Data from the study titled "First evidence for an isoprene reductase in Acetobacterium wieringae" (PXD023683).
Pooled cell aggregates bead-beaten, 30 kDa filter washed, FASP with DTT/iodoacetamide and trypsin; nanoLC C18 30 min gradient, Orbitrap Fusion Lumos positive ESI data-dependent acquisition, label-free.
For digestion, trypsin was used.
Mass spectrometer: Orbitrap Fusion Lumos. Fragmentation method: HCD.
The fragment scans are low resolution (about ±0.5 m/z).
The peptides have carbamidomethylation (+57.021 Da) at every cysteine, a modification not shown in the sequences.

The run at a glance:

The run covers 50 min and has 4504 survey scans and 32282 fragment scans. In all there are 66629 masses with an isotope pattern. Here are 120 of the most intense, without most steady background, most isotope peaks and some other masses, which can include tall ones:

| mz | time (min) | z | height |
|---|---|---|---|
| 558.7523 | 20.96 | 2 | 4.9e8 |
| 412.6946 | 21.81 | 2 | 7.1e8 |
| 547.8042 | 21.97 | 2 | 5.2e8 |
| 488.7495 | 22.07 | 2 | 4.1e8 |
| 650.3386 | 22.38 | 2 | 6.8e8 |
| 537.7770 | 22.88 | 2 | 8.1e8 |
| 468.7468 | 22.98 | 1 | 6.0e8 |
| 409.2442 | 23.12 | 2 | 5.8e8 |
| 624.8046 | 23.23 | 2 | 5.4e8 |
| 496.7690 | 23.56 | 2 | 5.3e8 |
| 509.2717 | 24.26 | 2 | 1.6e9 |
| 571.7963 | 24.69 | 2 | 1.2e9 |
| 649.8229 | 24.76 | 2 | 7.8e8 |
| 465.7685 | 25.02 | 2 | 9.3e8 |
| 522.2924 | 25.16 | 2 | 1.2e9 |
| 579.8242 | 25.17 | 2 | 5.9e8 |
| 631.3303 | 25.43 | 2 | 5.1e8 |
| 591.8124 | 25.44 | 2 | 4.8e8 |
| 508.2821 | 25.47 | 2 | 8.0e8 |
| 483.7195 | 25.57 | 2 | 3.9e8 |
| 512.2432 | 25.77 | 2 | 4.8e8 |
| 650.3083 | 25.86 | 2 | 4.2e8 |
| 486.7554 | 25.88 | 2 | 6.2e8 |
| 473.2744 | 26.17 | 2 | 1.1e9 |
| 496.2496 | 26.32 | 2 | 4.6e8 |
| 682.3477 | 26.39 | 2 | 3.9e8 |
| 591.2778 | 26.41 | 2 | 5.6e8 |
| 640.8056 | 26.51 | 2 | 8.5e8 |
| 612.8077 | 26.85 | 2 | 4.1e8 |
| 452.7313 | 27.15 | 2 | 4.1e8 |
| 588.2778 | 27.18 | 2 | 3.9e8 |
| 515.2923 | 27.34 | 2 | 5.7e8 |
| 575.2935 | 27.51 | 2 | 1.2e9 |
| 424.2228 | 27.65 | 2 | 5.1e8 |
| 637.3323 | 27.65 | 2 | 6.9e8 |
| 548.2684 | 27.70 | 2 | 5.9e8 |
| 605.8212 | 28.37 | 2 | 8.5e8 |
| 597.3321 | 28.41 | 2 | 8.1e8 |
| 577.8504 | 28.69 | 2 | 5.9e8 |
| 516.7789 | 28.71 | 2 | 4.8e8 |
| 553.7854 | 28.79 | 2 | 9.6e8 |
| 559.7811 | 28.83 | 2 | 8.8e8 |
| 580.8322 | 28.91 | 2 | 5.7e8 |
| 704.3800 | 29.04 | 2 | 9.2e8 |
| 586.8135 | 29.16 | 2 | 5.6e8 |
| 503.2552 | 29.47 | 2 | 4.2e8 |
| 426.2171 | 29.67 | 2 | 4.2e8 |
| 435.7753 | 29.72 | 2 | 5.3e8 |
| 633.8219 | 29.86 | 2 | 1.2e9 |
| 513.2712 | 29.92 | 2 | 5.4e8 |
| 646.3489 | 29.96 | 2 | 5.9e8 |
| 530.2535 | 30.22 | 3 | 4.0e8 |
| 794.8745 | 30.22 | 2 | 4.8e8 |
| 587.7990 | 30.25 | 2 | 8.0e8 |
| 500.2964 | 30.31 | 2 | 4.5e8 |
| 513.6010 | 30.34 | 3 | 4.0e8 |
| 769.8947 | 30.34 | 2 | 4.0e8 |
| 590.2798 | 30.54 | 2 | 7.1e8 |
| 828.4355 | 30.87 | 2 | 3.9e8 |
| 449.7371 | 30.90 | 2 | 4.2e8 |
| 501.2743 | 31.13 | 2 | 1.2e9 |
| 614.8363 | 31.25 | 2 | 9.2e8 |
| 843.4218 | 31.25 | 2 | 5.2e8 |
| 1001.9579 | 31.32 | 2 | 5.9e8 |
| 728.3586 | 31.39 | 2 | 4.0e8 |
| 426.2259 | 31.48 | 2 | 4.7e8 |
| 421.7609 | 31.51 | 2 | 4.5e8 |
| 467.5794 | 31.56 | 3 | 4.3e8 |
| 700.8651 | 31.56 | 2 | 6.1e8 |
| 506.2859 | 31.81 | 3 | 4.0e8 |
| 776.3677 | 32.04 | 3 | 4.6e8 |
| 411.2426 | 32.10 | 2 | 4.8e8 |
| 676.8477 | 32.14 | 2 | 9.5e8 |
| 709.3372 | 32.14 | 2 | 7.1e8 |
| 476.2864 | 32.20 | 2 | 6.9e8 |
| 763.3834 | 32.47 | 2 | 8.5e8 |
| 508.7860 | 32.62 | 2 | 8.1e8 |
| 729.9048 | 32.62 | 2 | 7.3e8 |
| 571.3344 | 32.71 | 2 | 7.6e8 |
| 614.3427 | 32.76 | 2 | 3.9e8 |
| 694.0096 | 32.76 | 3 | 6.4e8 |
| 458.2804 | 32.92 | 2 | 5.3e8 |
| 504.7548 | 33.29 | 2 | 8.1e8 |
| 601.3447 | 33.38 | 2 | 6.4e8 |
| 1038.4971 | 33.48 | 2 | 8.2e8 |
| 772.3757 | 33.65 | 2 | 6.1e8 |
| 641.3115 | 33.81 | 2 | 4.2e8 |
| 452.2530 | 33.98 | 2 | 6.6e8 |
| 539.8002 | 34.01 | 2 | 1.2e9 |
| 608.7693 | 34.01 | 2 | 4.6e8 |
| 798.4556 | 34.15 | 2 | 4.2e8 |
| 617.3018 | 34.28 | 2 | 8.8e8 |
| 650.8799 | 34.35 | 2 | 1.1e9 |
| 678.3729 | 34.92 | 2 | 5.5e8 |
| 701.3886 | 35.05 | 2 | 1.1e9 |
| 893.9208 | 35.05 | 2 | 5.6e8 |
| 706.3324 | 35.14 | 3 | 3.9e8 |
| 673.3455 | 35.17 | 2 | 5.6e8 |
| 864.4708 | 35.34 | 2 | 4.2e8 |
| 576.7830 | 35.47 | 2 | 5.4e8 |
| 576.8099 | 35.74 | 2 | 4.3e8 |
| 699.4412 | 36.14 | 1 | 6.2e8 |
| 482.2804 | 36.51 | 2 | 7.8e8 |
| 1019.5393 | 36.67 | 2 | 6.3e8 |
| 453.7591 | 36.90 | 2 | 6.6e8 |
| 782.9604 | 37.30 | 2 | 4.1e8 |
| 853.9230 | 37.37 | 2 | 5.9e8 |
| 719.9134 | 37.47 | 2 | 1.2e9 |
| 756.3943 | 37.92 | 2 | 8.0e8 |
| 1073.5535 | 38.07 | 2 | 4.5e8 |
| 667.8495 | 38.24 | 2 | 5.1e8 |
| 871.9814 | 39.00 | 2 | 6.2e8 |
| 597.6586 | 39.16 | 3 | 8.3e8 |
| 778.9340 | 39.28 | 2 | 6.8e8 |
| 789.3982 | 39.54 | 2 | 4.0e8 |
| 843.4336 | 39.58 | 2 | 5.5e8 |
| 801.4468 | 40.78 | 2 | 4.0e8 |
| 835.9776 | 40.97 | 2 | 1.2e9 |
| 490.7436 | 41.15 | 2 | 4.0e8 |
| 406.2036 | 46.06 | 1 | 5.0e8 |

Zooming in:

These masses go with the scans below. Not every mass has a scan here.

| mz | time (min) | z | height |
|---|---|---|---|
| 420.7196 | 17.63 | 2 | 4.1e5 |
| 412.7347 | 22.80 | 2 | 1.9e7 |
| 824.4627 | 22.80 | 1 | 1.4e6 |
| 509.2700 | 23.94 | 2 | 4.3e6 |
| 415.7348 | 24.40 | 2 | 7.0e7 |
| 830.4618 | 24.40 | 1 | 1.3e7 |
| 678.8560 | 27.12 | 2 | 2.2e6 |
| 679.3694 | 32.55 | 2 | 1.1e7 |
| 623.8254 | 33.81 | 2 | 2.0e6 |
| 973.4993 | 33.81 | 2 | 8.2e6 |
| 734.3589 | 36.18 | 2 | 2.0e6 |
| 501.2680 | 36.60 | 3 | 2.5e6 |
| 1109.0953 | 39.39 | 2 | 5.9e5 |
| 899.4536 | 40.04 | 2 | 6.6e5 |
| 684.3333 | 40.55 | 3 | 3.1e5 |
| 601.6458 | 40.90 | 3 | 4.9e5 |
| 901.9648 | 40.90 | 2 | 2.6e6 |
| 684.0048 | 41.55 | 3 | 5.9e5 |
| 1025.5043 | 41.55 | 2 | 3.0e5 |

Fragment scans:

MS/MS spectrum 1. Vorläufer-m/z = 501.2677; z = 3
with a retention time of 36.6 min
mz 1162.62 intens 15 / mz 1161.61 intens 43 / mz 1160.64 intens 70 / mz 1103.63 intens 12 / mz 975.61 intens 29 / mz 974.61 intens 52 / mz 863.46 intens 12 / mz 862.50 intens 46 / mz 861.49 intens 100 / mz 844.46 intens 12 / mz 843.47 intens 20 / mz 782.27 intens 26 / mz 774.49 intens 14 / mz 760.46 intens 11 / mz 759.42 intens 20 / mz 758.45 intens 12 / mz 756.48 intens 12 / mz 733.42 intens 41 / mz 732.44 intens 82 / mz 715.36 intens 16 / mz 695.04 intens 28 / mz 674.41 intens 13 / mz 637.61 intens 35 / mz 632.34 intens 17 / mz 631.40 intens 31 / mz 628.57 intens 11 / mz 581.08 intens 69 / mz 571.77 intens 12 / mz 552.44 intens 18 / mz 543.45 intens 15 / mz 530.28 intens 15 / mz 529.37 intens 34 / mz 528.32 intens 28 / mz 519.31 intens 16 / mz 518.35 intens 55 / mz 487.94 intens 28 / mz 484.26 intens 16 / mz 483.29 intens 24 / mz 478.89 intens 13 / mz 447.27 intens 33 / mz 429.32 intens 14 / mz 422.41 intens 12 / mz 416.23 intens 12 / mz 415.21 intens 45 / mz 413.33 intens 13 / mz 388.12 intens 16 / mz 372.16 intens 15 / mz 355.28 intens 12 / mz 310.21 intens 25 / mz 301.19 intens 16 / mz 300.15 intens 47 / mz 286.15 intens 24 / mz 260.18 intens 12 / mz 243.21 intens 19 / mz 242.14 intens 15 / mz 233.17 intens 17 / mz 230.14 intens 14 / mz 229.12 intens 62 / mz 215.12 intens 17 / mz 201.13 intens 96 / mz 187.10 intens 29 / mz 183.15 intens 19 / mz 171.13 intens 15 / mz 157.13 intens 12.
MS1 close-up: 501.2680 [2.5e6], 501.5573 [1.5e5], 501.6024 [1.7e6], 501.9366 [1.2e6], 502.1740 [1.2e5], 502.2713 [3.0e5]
Peptide: IDIGEIETIAHYK
Estimated confidence: firm
Marked peaks: 201.13 (a2), 229.12 (b2), 310.21 (y2), 422.41 (y7-H2O++), 447.27 (y3), 487.94 (y8++), 518.35 (y4), 519.31 (y4 M+1), 528.32 (b5), 543.45 (y9-H2O++), 552.44 (y9++), 581.08 (y10++), 628.57 (y11-H2O++), 631.40 (y5), 632.34 (y5 M+1), 637.61 (y11++), 695.04 (y12++), 732.44 (y6), 733.42 (y6 M+1), 843.47 (y7-H2O or a8), 861.49 (y7), 862.50 (y7 M+1), 974.61 (y8), 975.61 (y8 M+1), 1103.63 (y9), 1160.64 (y10), 1161.61 (y10 M+1)

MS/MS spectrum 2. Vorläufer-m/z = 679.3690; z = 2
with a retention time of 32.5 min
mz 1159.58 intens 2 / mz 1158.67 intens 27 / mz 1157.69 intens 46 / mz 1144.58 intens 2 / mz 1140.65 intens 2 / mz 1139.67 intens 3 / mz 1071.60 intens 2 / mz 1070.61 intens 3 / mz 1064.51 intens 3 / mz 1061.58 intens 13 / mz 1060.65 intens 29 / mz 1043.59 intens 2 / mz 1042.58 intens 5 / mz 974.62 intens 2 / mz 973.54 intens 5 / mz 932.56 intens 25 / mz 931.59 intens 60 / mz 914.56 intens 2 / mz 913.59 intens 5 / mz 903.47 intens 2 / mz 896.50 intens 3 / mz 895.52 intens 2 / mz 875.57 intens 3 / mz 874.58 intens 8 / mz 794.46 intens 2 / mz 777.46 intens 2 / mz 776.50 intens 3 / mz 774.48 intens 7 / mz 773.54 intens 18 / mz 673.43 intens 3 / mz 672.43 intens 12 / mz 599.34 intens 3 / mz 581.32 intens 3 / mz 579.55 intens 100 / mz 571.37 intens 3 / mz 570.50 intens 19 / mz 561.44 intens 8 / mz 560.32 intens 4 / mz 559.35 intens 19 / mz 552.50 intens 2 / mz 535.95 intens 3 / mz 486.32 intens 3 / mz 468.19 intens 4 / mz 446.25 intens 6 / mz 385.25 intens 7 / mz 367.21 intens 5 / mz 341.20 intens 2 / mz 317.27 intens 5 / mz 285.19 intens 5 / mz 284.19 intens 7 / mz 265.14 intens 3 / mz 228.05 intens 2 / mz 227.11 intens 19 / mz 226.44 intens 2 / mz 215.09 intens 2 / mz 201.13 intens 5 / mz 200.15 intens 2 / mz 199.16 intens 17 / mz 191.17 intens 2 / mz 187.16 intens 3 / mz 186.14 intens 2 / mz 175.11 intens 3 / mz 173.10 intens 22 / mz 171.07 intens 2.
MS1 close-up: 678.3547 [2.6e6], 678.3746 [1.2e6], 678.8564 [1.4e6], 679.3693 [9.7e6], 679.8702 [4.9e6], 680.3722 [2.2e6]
Peptide: TVPEGTTILEAAR
Estimated confidence: firm
Marked peaks: 173.10 (a2), 175.11 (y1), 201.13 (b2), 317.27 (y3), 446.25 (y4), 559.35 (y5), 560.32 (y5 M+1), 570.50 (y11-H2O++), 579.55 (y11++), 672.43 (y6), 673.43 (y6 M+1), 773.54 (y7), 774.48 (y7 M+1), 874.58 (y8), 875.57 (y8 M+1), 913.59 (y9-H2O), 931.59 (y9), 932.56 (y9 M+1), 1042.58 (y10-H2O), 1060.65 (y10), 1061.58 (y10 M+1), 1139.67 (y11-H2O), 1157.69 (y11), 1158.67 (y11 M+1)

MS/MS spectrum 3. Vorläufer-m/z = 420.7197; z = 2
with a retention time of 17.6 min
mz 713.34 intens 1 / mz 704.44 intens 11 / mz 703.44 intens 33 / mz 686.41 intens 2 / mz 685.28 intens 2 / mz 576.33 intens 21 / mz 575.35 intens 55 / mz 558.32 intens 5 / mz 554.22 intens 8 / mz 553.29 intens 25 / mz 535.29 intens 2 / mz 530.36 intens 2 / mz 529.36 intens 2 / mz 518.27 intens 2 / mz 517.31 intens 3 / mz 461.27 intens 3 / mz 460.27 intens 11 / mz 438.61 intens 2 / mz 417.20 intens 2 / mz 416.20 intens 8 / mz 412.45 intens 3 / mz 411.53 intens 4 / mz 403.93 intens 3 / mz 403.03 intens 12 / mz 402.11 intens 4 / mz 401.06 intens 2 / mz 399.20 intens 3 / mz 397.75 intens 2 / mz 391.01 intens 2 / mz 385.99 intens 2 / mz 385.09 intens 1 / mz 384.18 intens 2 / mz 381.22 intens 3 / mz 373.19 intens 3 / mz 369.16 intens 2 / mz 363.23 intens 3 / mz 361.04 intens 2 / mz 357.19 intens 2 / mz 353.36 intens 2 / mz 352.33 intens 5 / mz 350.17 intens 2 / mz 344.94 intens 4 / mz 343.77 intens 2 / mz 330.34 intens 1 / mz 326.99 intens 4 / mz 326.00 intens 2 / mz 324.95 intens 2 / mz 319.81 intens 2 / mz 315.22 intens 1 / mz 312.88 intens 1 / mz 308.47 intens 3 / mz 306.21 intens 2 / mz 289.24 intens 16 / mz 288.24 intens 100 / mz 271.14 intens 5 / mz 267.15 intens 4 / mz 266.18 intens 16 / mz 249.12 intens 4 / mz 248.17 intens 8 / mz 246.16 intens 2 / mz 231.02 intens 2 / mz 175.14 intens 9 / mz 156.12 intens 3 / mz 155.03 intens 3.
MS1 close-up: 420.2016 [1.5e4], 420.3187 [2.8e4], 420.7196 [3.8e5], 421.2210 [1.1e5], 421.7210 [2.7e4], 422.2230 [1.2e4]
Peptide: DTAHQLR
Estimated confidence: fair
Other candidates: HQDTLAR [speculative]
Different peptides fit this precursor.
Marked peaks (best match): 175.14 (y1), 288.24 (y2), 363.23 (y6++), 399.20 (y3-NH3), 416.20 (y3), 417.20 (y3 M+1), 553.29 (b5 or y4)

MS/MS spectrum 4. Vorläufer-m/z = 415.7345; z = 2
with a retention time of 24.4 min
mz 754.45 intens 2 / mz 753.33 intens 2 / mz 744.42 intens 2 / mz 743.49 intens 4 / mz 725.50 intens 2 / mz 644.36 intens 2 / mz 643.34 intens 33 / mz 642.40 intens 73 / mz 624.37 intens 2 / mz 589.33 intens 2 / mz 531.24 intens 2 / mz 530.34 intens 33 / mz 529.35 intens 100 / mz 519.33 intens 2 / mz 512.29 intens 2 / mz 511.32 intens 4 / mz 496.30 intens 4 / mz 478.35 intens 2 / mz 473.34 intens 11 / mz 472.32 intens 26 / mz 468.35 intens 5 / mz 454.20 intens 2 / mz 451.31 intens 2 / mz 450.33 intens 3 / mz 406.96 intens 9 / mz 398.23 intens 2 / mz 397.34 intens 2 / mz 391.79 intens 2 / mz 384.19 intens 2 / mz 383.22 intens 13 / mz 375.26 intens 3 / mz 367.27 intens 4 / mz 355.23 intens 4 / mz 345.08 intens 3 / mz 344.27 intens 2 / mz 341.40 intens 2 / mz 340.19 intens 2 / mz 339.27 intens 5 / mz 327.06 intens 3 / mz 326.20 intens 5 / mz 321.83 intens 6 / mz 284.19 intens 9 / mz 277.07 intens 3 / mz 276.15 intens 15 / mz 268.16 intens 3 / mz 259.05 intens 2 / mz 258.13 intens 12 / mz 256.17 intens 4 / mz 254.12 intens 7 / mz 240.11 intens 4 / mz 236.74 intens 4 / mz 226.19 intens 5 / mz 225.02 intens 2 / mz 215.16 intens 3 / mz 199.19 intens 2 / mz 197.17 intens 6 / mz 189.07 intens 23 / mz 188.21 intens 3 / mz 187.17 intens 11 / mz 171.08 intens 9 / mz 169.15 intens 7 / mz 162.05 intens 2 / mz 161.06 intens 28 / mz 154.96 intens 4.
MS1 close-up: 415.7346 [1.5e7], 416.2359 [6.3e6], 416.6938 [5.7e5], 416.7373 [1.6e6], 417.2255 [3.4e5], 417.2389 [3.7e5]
Peptide: STIGPVEK
Estimated confidence: firm
Marked peaks: 161.06 (a2), 171.08 (b2-H2O), 189.07 (b2), 258.13 (y2-H2O), 276.15 (y2), 284.19 (b3-H2O), 375.26 (y3), 406.96 (prec-H2O++), 454.20 (y4-H2O), 472.32 (y4), 473.34 (y4 M+1), 511.32 (y5-H2O), 529.35 (y5), 530.34 (y5 M+1), 624.37 (y6-H2O), 642.40 (y6), 643.34 (y6 M+1), 743.49 (y7), 744.42 (y7 M+1)

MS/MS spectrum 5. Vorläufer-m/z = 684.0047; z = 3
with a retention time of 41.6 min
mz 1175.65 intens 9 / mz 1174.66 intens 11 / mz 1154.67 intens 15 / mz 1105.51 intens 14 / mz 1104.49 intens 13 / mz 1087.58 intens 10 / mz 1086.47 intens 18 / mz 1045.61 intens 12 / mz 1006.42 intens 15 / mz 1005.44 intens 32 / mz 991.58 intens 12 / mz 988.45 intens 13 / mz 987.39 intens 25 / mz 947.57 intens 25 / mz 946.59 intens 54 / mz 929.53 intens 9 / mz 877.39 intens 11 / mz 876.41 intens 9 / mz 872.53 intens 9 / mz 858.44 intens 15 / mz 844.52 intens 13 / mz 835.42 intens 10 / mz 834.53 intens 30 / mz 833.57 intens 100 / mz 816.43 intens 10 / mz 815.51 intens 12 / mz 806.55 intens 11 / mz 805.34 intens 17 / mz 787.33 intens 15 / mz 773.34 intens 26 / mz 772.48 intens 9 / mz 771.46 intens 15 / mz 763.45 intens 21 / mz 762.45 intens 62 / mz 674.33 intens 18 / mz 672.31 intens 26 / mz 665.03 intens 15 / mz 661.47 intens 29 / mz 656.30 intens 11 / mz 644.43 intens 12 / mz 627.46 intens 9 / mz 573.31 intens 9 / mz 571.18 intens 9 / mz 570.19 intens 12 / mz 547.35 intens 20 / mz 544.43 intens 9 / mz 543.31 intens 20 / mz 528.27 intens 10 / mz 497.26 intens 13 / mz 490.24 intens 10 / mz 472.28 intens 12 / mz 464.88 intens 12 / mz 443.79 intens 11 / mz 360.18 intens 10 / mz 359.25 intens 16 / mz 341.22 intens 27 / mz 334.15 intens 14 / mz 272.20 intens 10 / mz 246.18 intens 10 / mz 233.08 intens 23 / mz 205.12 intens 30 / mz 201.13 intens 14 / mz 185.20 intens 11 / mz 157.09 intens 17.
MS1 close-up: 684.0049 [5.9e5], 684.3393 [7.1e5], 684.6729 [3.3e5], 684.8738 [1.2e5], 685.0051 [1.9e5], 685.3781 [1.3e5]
Peptide: TMTPDQMAEVLATNGMLVK
Estimated confidence: firm
Marked peaks: 205.12 (a2), 233.08 (b2), 246.18 (y2), 334.15 (b3), 359.25 (y3), 472.28 (y4-H2O), 490.24 (y4), 528.27 (b5-H2O), 547.35 (y5), 656.30 (b6-H2O), 661.47 (y6), 674.33 (b6), 762.45 (y7), 763.45 (y7 M+1), 787.33 (b7-H2O), 805.34 (b7), 815.51 (y8-H2O), 833.57 (y8), 834.53 (y8 M+1), 876.41 (b8), 929.53 (y9-NH3), 946.59 (y9), 947.57 (y9 M+1), 987.39 (b9-H2O), 988.45 (b9-H2O M+1), 1005.44 (b9), 1006.42 (b9 M+1), 1045.61 (y10), 1086.47 (b10-H2O), 1087.58 (b10-H2O M+1), 1104.49 (b10), 1174.66 (y11), 1175.65 (y11 M+1)

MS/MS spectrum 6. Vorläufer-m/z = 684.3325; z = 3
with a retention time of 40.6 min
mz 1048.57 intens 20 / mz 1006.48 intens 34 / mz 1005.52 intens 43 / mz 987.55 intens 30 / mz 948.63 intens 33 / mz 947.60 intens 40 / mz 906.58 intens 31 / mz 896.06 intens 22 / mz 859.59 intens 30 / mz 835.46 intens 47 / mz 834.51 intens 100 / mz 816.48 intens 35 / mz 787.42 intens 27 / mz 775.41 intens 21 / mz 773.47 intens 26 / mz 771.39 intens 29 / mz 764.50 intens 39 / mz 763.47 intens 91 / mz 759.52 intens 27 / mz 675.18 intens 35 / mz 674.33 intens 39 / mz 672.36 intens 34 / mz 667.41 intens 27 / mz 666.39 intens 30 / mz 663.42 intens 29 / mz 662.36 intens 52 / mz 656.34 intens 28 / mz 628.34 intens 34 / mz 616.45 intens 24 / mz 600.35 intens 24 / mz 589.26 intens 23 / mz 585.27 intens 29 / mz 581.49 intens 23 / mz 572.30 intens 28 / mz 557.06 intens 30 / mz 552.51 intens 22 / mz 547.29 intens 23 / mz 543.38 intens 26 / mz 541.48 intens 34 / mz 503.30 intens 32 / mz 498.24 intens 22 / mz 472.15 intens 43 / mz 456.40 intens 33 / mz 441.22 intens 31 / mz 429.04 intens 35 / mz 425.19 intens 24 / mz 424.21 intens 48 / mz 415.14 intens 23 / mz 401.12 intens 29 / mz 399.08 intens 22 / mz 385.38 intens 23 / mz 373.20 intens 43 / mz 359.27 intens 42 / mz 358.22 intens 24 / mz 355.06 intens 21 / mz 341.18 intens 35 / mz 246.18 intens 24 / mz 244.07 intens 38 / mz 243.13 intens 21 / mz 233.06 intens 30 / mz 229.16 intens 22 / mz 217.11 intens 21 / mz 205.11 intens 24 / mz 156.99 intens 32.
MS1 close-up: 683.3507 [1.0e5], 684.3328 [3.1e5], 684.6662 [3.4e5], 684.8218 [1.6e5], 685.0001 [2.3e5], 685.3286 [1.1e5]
Compared with scan 5, the neutral mass is about 0.98 Da heavier. Recurring here: that scan's b2, b6, b9, y2, y3 and y5.
Peptide: TMTPDQMAEVLATN(deam)GMLVK
Estimated confidence: firm
Marked peaks: 205.11 (a2), 233.06 (b2), 246.18 (y2), 359.27 (y3), 503.30 (b9++), 547.29 (y5), 600.35 (b11-H2O++), 656.34 (b6-H2O), 662.36 (y6), 663.42 (y6 M+1), 674.33 (b6), 763.47 (y7), 764.50 (y7 M+1), 787.42 (b7-H2O), 834.51 (y8), 835.46 (y8 M+1), 859.59 (y16++), 947.60 (y9), 1005.52 (b9), 1006.48 (b9 M+1)

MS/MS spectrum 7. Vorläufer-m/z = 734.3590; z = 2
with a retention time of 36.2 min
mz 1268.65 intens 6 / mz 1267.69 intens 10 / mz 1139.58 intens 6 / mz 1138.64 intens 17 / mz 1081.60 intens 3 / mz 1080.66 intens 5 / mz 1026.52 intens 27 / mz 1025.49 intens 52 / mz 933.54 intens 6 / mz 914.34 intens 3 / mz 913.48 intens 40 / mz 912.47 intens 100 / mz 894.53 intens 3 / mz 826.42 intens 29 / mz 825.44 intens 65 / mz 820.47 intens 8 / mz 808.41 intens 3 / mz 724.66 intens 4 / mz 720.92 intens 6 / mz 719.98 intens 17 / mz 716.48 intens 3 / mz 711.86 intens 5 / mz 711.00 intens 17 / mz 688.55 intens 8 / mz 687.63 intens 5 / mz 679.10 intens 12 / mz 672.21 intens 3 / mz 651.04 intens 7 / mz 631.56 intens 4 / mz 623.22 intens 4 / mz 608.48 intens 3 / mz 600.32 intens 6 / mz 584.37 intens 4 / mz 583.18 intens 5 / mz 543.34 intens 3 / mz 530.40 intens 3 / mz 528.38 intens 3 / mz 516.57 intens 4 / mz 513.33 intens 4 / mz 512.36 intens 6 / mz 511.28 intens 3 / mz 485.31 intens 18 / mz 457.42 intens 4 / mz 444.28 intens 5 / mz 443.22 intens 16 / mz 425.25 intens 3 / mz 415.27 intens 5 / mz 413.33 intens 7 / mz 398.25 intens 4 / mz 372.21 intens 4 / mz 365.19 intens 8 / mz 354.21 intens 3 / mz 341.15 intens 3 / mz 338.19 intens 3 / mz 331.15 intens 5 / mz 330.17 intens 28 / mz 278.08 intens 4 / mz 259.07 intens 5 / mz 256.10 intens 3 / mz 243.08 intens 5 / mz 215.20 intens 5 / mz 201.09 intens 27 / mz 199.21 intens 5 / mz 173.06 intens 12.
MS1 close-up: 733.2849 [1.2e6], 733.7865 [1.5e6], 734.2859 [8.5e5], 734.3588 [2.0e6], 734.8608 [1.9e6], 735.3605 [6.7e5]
Peptide: AEELLSPQDFYR
Estimated confidence: firm
Marked peaks: 173.06 (a2), 201.09 (b2), 330.17 (b3), 338.19 (y2), 413.33 (y6++), 415.27 (a4), 425.25 (b4-H2O), 443.22 (b4), 444.28 (b4 M+1), 485.31 (y3), 528.38 (a5), 600.32 (y4), 808.41 (y6-NH3), 825.44 (y6), 826.42 (y6 M+1), 894.53 (y7-H2O), 912.47 (y7), 913.48 (y7 M+1), 1025.49 (y8), 1026.52 (y8 M+1), 1138.64 (y9), 1139.58 (y9 M+1), 1267.69 (y10), 1268.65 (y10 M+1)

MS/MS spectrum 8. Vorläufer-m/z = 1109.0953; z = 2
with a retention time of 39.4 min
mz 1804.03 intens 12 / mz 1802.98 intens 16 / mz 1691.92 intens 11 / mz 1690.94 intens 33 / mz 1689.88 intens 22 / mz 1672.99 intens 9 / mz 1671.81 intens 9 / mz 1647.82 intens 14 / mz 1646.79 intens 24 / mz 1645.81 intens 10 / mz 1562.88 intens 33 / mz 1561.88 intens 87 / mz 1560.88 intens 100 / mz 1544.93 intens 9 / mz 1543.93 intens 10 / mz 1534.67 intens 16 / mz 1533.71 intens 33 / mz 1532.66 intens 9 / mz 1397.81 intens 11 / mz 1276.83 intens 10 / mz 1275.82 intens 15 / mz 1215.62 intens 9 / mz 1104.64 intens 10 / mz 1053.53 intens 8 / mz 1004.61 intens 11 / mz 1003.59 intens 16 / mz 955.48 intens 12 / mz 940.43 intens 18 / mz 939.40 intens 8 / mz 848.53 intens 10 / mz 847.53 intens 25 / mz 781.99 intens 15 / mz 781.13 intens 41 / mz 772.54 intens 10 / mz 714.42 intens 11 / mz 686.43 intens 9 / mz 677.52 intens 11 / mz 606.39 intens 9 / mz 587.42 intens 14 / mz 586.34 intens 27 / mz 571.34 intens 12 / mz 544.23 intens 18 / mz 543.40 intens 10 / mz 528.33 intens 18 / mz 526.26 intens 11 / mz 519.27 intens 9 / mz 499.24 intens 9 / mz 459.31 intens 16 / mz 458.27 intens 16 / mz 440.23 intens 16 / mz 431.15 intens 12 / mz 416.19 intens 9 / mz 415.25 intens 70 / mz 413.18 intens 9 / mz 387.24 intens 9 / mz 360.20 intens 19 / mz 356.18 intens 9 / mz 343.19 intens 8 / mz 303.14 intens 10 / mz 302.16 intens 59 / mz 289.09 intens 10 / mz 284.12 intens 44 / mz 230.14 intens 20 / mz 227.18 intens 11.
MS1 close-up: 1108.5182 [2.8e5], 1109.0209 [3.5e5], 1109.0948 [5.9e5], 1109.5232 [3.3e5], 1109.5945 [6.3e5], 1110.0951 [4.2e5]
Peptide: DSVIIEPTSGNTGVGLAFVAAAK
Estimated confidence: firm
Marked peaks: 284.12 (b3-H2O), 289.09 (y3), 302.16 (b3), 343.19 (y4-NH3), 360.20 (y4), 387.24 (a4), 415.25 (b4), 416.19 (b4 M+1), 459.31 (y5), 528.33 (b5), 606.39 (y6), 677.52 (y7), 781.13 (y17++), 847.53 (y9), 848.53 (y9 M+1), 1003.59 (y11), 1004.61 (y11 M+1), 1104.64 (y12), 1275.82 (y14), 1276.83 (y14 M+1), 1543.93 (y17-NH3), 1544.93 (y17-NH3 M+1), 1560.88 (y17), 1561.88 (y17 M+1), 1689.88 (y18), 1802.98 (y19), 1804.03 (y19 M+1)

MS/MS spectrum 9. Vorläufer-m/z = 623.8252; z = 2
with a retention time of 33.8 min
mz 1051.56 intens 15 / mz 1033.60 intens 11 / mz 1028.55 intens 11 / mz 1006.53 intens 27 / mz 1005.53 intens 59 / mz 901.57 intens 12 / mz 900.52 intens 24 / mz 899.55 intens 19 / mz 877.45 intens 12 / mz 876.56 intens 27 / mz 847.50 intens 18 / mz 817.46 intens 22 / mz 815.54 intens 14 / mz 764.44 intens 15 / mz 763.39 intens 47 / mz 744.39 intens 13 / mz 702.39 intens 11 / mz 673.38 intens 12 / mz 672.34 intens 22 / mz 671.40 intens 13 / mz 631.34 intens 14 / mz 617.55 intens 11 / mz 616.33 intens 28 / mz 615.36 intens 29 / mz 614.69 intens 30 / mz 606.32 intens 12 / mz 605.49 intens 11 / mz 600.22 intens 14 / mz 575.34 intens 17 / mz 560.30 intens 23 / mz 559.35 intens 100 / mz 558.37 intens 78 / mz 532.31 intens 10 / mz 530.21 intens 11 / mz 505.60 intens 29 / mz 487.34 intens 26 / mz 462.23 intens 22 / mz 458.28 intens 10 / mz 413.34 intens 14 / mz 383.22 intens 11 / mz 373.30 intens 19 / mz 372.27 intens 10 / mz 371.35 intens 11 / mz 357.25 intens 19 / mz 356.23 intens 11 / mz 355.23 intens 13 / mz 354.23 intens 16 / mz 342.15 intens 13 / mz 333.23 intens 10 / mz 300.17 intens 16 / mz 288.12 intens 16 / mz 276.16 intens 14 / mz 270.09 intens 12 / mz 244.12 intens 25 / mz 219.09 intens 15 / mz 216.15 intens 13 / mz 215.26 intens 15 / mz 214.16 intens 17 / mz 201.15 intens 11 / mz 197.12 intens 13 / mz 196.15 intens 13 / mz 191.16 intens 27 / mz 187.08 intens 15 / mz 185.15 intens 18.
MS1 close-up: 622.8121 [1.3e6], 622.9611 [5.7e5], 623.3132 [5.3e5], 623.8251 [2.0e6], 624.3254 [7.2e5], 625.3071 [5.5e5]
Peptide: QIELFENPTR
Estimated confidence: firm
Marked peaks: 214.16 (a2), 276.16 (y2), 354.23 (b3-NH3), 371.35 (b3), 373.30 (y3), 487.34 (y4), 614.69 (prec-H2O++), 616.33 (y5), 631.34 (b5), 763.39 (y6), 764.44 (y6 M+1), 876.56 (y7), 877.45 (y7 M+1), 1005.53 (y8), 1006.53 (y8 M+1)

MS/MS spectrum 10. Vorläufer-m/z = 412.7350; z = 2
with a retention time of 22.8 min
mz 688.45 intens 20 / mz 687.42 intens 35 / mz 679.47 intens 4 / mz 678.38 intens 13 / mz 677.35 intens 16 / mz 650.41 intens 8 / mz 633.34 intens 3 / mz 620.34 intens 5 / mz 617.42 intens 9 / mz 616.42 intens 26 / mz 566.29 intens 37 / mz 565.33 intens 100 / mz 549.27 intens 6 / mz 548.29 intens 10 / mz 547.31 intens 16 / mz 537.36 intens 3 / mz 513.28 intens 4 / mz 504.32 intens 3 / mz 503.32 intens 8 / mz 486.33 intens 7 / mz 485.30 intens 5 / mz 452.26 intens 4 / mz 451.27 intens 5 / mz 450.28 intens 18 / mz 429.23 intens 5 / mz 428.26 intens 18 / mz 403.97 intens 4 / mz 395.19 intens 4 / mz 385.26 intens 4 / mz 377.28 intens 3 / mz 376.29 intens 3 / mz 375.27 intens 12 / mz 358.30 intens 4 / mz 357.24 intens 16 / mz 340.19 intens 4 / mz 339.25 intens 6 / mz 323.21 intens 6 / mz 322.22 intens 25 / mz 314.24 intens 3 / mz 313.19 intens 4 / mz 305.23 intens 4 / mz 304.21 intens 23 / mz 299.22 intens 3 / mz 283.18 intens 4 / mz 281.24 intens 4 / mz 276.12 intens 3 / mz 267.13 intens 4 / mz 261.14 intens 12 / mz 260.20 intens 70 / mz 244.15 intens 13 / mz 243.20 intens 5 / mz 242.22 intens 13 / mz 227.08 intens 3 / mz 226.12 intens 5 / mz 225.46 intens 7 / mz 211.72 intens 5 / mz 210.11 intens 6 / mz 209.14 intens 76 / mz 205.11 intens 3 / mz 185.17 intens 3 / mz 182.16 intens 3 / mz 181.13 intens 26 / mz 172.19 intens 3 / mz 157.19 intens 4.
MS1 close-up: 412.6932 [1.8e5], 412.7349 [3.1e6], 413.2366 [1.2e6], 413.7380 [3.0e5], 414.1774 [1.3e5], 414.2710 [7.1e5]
Peptide: HAIQDLK
Estimated confidence: firm
Marked peaks: 181.13 (a2), 209.14 (b2), 242.22 (y2-H2O), 260.20 (y2), 304.21 (b3-H2O), 322.22 (b3), 357.24 (y3-H2O), 375.27 (y3), 376.29 (y3 M+1), 450.28 (b4), 451.27 (b4 M+1), 485.30 (y4-H2O), 486.33 (y4-NH3), 503.32 (y4), 504.32 (y4 M+1), 547.31 (b5-H2O), 565.33 (b5), 566.29 (b5 M+1), 616.42 (y5), 617.42 (y5 M+1), 650.41 (a6), 687.42 (y6), 688.45 (y6 M+1)

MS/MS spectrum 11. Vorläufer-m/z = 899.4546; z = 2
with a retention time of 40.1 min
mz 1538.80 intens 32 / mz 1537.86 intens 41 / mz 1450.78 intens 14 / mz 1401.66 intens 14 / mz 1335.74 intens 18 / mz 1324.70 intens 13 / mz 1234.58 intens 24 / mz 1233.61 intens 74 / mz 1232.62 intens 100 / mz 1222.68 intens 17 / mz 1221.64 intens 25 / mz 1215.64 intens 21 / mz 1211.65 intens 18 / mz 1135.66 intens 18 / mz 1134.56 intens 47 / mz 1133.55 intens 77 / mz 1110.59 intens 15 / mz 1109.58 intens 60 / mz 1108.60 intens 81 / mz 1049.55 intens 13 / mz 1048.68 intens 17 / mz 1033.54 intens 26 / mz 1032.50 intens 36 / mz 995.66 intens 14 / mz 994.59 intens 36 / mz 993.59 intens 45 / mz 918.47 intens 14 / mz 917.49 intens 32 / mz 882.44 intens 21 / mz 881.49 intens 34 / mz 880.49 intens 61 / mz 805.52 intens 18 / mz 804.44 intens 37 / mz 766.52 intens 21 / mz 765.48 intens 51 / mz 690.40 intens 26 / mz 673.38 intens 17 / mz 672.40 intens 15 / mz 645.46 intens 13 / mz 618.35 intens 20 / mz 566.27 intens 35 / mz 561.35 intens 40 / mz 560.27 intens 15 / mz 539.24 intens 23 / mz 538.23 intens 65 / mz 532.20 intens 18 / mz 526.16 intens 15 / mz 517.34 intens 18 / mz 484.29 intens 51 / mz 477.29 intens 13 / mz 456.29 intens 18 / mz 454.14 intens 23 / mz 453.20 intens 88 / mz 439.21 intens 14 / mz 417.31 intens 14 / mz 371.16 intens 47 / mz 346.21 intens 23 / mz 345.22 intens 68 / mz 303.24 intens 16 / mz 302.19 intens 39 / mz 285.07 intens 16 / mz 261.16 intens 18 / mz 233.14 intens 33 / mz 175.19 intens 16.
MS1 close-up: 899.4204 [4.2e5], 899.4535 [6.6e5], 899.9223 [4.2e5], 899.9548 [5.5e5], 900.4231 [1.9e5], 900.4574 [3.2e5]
Peptide: LFSDNLDIDFTTLQR
Estimated confidence: firm
Marked peaks: 175.19 (y1), 233.14 (a2), 261.16 (b2), 303.24 (y2), 517.34 (y4), 560.27 (b5-NH3), 618.35 (y5), 672.40 (b6-H2O), 673.38 (b6-NH3), 690.40 (b6), 765.48 (y6), 766.52 (y6 M+1), 880.49 (y7), 881.49 (y7 M+1), 993.59 (y8), 994.59 (y8 M+1), 1033.54 (b9), 1108.60 (y9), 1109.58 (y9 M+1), 1221.64 (y10), 1222.68 (y10 M+1), 1335.74 (y11), 1450.78 (y12), 1537.86 (y13), 1538.80 (y13 M+1)

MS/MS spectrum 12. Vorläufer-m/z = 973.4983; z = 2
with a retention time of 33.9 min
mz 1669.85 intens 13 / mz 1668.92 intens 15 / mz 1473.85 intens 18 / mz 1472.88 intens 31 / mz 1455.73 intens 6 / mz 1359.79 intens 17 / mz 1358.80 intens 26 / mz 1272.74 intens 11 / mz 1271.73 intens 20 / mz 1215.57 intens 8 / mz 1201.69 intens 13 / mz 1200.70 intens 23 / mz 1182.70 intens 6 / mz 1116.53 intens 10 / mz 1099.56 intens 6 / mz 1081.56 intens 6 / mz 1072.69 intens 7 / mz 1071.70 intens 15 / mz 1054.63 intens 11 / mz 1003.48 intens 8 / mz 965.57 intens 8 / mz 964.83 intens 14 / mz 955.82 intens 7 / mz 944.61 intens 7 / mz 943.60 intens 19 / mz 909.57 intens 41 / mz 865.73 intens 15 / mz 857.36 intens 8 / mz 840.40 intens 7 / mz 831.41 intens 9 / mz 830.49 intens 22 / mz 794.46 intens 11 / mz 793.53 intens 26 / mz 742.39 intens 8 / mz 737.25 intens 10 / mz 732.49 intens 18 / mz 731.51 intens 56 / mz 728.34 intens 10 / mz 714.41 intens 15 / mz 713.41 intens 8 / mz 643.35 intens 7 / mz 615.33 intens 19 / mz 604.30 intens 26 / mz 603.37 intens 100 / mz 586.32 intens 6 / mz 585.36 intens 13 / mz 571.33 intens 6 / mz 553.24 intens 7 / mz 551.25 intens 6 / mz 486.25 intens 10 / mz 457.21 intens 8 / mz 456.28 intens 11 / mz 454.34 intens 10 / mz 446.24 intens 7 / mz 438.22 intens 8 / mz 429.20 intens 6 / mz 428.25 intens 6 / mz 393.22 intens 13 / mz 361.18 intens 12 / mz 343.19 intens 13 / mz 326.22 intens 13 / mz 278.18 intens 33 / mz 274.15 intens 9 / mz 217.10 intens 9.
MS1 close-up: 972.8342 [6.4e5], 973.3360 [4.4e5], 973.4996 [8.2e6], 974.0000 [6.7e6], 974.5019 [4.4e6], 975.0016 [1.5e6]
Peptide: SEGSLNSAEQLVKPLDMK
Estimated confidence: firm
Marked peaks: 217.10 (b2), 274.15 (b3), 278.18 (y2), 343.19 (b4-H2O), 361.18 (b4), 393.22 (y3), 446.24 (a5), 456.28 (b5-H2O), 571.33 (b6-NH3), 585.36 (y5-H2O), 603.37 (y5), 604.30 (y5 M+1), 713.41 (y6-H2O), 714.41 (y6-NH3), 728.34 (b8-H2O), 731.51 (y6), 732.49 (y6 M+1), 737.25 (y13++), 793.53 (y14++), 830.49 (y7), 831.41 (y7 M+1), 857.36 (b9-H2O), 865.73 (y16++), 943.60 (y8), 944.61 (y8 M+1), 964.83 (prec-H2O++), 1003.48 (b10), 1054.63 (y9-NH3), 1071.70 (y9), 1072.69 (y9 M+1), 1099.56 (b11-NH3), 1116.53 (b11), 1182.70 (y10-H2O), 1200.70 (y10), 1201.69 (y10 M+1), 1215.57 (b12), 1271.73 (y11), 1272.74 (y11 M+1), 1358.80 (y12), 1359.79 (y12 M+1), 1455.73 (y13-NH3), 1472.88 (y13), 1473.85 (y13 M+1), 1668.92 (b16), 1669.85 (b16 M+1)

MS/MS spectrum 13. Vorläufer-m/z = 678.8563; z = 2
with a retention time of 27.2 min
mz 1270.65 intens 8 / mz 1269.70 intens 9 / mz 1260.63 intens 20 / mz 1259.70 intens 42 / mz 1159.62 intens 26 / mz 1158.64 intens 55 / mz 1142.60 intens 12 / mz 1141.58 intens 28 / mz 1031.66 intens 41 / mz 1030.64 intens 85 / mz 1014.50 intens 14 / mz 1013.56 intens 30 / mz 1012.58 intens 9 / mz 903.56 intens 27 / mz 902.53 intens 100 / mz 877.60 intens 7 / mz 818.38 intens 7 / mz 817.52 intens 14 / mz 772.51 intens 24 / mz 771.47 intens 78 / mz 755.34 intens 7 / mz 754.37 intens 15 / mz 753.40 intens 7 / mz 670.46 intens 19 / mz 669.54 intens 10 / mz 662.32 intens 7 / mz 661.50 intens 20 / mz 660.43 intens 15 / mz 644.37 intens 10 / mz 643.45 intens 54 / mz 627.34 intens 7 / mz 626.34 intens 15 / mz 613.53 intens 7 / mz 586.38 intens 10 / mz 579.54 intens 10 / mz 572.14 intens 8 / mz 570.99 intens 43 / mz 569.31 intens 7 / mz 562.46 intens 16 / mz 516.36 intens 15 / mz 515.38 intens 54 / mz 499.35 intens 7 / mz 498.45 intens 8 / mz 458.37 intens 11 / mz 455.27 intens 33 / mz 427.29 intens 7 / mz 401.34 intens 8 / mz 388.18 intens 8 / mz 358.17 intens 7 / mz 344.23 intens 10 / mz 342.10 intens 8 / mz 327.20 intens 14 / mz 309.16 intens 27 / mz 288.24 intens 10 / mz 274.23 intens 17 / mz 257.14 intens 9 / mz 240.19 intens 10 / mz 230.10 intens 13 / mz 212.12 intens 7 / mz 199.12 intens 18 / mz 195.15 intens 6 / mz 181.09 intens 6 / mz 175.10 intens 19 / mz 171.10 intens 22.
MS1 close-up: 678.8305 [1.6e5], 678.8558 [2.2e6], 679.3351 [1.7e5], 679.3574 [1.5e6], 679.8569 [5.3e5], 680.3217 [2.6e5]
Peptide: PTQQMQQGGIIR
Estimated confidence: firm
Marked peaks: 171.10 (a2), 175.10 (y1), 181.09 (b2-H2O), 199.12 (b2), 288.24 (y2), 309.16 (b3-H2O), 327.20 (b3), 401.34 (y3), 427.29 (a4), 455.27 (b4), 458.37 (y4), 515.38 (y5), 516.36 (y5 M+1), 569.31 (b5-NH3), 586.38 (b5), 643.45 (y6), 644.37 (y6 M+1), 753.40 (y7-H2O), 771.47 (y7), 772.51 (y7 M+1), 902.53 (y8), 903.56 (y8 M+1), 1012.58 (y9-H2O), 1013.56 (y9-NH3), 1014.50 (y9-NH3 M+1), 1030.64 (y9), 1031.66 (y9 M+1), 1141.58 (y10-NH3), 1142.60 (y10-NH3 M+1), 1158.64 (y10), 1159.62 (y10 M+1), 1259.70 (y11), 1260.63 (y11 M+1)

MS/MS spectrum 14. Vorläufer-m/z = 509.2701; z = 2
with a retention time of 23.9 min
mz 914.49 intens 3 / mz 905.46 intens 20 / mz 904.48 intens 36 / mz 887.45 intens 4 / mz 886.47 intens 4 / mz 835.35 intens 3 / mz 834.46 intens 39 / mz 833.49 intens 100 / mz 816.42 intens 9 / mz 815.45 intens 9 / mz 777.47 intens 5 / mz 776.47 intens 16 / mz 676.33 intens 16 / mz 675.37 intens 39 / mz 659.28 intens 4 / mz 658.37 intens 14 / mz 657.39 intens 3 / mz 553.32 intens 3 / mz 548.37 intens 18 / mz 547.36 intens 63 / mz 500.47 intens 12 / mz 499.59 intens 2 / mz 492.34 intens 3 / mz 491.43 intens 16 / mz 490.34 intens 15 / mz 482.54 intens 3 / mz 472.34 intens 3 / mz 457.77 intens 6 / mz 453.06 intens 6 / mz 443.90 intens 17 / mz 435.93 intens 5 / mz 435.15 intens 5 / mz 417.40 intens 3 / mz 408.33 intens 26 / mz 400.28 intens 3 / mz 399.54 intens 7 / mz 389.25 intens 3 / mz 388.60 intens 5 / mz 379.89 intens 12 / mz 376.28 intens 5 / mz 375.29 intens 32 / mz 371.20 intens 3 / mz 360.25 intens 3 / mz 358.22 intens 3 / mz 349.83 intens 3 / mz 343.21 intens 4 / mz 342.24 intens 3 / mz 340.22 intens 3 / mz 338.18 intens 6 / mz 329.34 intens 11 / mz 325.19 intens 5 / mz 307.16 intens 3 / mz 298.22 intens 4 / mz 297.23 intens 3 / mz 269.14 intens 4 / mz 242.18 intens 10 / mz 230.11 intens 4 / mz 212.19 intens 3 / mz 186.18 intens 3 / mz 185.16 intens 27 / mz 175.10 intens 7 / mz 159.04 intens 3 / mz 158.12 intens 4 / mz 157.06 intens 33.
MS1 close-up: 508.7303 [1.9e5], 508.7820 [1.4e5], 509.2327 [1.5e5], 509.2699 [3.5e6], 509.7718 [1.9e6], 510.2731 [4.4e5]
Peptide: LAGTQGDSLR
Estimated confidence: firm
Marked peaks: 157.06 (a2 or y1-H2O), 175.10 (y1), 185.16 (b2), 242.18 (b3), 325.19 (b4-H2O), 329.34 (y6-H2O++), 338.18 (y6++), 343.21 (b4), 358.22 (y3-NH3), 375.29 (y3), 376.28 (y3 M+1), 379.89 (y7-H2O++), 408.33 (y8-H2O++), 443.90 (y9-H2O++), 472.34 (y4-H2O), 490.34 (y4), 500.47 (prec-H2O++), 547.36 (y5), 548.37 (y5 M+1), 657.39 (y6-H2O), 658.37 (y6-NH3), 659.28 (y6-NH3 M+1), 675.37 (y6), 676.33 (y6 M+1), 776.47 (y7), 777.47 (y7 M+1), 815.45 (y8-H2O or a9), 833.49 (y8), 834.46 (y8 M+1), 886.47 (y9-H2O), 887.45 (y9-NH3), 904.48 (y9), 905.46 (y9 M+1)

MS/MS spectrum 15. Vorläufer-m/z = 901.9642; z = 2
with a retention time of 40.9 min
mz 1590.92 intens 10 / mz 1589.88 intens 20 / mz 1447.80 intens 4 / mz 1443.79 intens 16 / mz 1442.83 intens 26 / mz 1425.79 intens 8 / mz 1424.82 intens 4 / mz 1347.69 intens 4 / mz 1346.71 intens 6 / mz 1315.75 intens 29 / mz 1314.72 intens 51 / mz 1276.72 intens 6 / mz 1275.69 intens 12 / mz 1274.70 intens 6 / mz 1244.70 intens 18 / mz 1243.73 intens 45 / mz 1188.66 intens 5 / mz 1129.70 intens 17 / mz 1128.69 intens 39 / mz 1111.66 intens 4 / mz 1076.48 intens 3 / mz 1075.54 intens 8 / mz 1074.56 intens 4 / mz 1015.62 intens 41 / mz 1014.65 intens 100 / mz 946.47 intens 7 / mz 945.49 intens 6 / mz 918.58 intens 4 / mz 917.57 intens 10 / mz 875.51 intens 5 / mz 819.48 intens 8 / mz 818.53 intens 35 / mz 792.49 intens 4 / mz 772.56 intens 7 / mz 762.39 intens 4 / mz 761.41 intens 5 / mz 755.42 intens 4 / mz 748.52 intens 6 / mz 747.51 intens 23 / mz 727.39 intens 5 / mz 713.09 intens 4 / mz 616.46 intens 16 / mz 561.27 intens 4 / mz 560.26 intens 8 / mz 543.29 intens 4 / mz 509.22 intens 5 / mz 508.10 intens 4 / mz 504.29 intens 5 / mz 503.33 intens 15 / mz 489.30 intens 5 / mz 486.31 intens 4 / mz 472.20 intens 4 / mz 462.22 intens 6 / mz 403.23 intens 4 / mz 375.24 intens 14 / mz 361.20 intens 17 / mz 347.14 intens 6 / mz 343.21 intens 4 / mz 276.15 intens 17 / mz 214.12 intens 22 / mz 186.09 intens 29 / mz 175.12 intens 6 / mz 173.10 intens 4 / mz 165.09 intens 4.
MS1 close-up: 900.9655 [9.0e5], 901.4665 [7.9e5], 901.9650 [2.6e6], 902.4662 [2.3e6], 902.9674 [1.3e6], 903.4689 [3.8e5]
Peptide: NVFQADNPVAMIQSIR
Estimated confidence: firm
Marked peaks: 175.12 (y1), 186.09 (a2), 214.12 (b2), 343.21 (b3-H2O), 361.20 (b3), 375.24 (y3), 472.20 (b4-NH3), 486.31 (y4-NH3), 489.30 (b4), 503.33 (y4), 504.29 (y4 M+1), 508.10 (y9++), 543.29 (b5-NH3), 560.26 (b5), 561.27 (b5 M+1), 616.46 (y5), 747.51 (y6), 748.52 (y6 M+1), 761.41 (a7), 818.53 (y7), 819.48 (y7 M+1), 917.57 (y8), 918.58 (y8 M+1), 1014.65 (y9), 1015.62 (y9 M+1), 1111.66 (y10-NH3), 1128.69 (y10), 1129.70 (y10 M+1), 1243.73 (y11), 1244.70 (y11 M+1), 1314.72 (y12), 1315.75 (y12 M+1), 1424.82 (y13-H2O), 1425.79 (y13-NH3), 1442.83 (y13), 1443.79 (y13 M+1), 1589.88 (y14), 1590.92 (y14 M+1)

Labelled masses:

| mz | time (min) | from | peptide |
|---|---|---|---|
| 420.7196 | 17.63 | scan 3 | DTAHQLR (uncertain) |
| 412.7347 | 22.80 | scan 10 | HAIQDLK |
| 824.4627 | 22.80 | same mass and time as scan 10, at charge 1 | HAIQDLK |
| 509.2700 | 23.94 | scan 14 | LAGTQGDSLR |
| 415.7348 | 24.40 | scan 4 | STIGPVEK |
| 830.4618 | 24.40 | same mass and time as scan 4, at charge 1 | STIGPVEK |
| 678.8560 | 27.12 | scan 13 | PTQQMQQGGIIR |
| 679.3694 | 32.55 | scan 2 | TVPEGTTILEAAR |
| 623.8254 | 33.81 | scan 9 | QIELFENPTR |
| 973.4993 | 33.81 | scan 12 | SEGSLNSAEQLVKPLDMK |
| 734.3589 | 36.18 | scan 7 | AEELLSPQDFYR |
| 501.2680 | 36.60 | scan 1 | IDIGEIETIAHYK |
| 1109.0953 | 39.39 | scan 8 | DSVIIEPTSGNTGVGLAFVAAAK |
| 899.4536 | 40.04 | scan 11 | LFSDNLDIDFTTLQR |
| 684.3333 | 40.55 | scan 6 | TMTPDQMAEVLATN(deam)GMLVK |
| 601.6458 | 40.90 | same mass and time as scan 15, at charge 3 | NVFQADNPVAMIQSIR |
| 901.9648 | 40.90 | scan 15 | NVFQADNPVAMIQSIR |
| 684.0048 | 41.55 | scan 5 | TMTPDQMAEVLATNGMLVK |
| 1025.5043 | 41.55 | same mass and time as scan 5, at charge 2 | TMTPDQMAEVLATNGMLVK |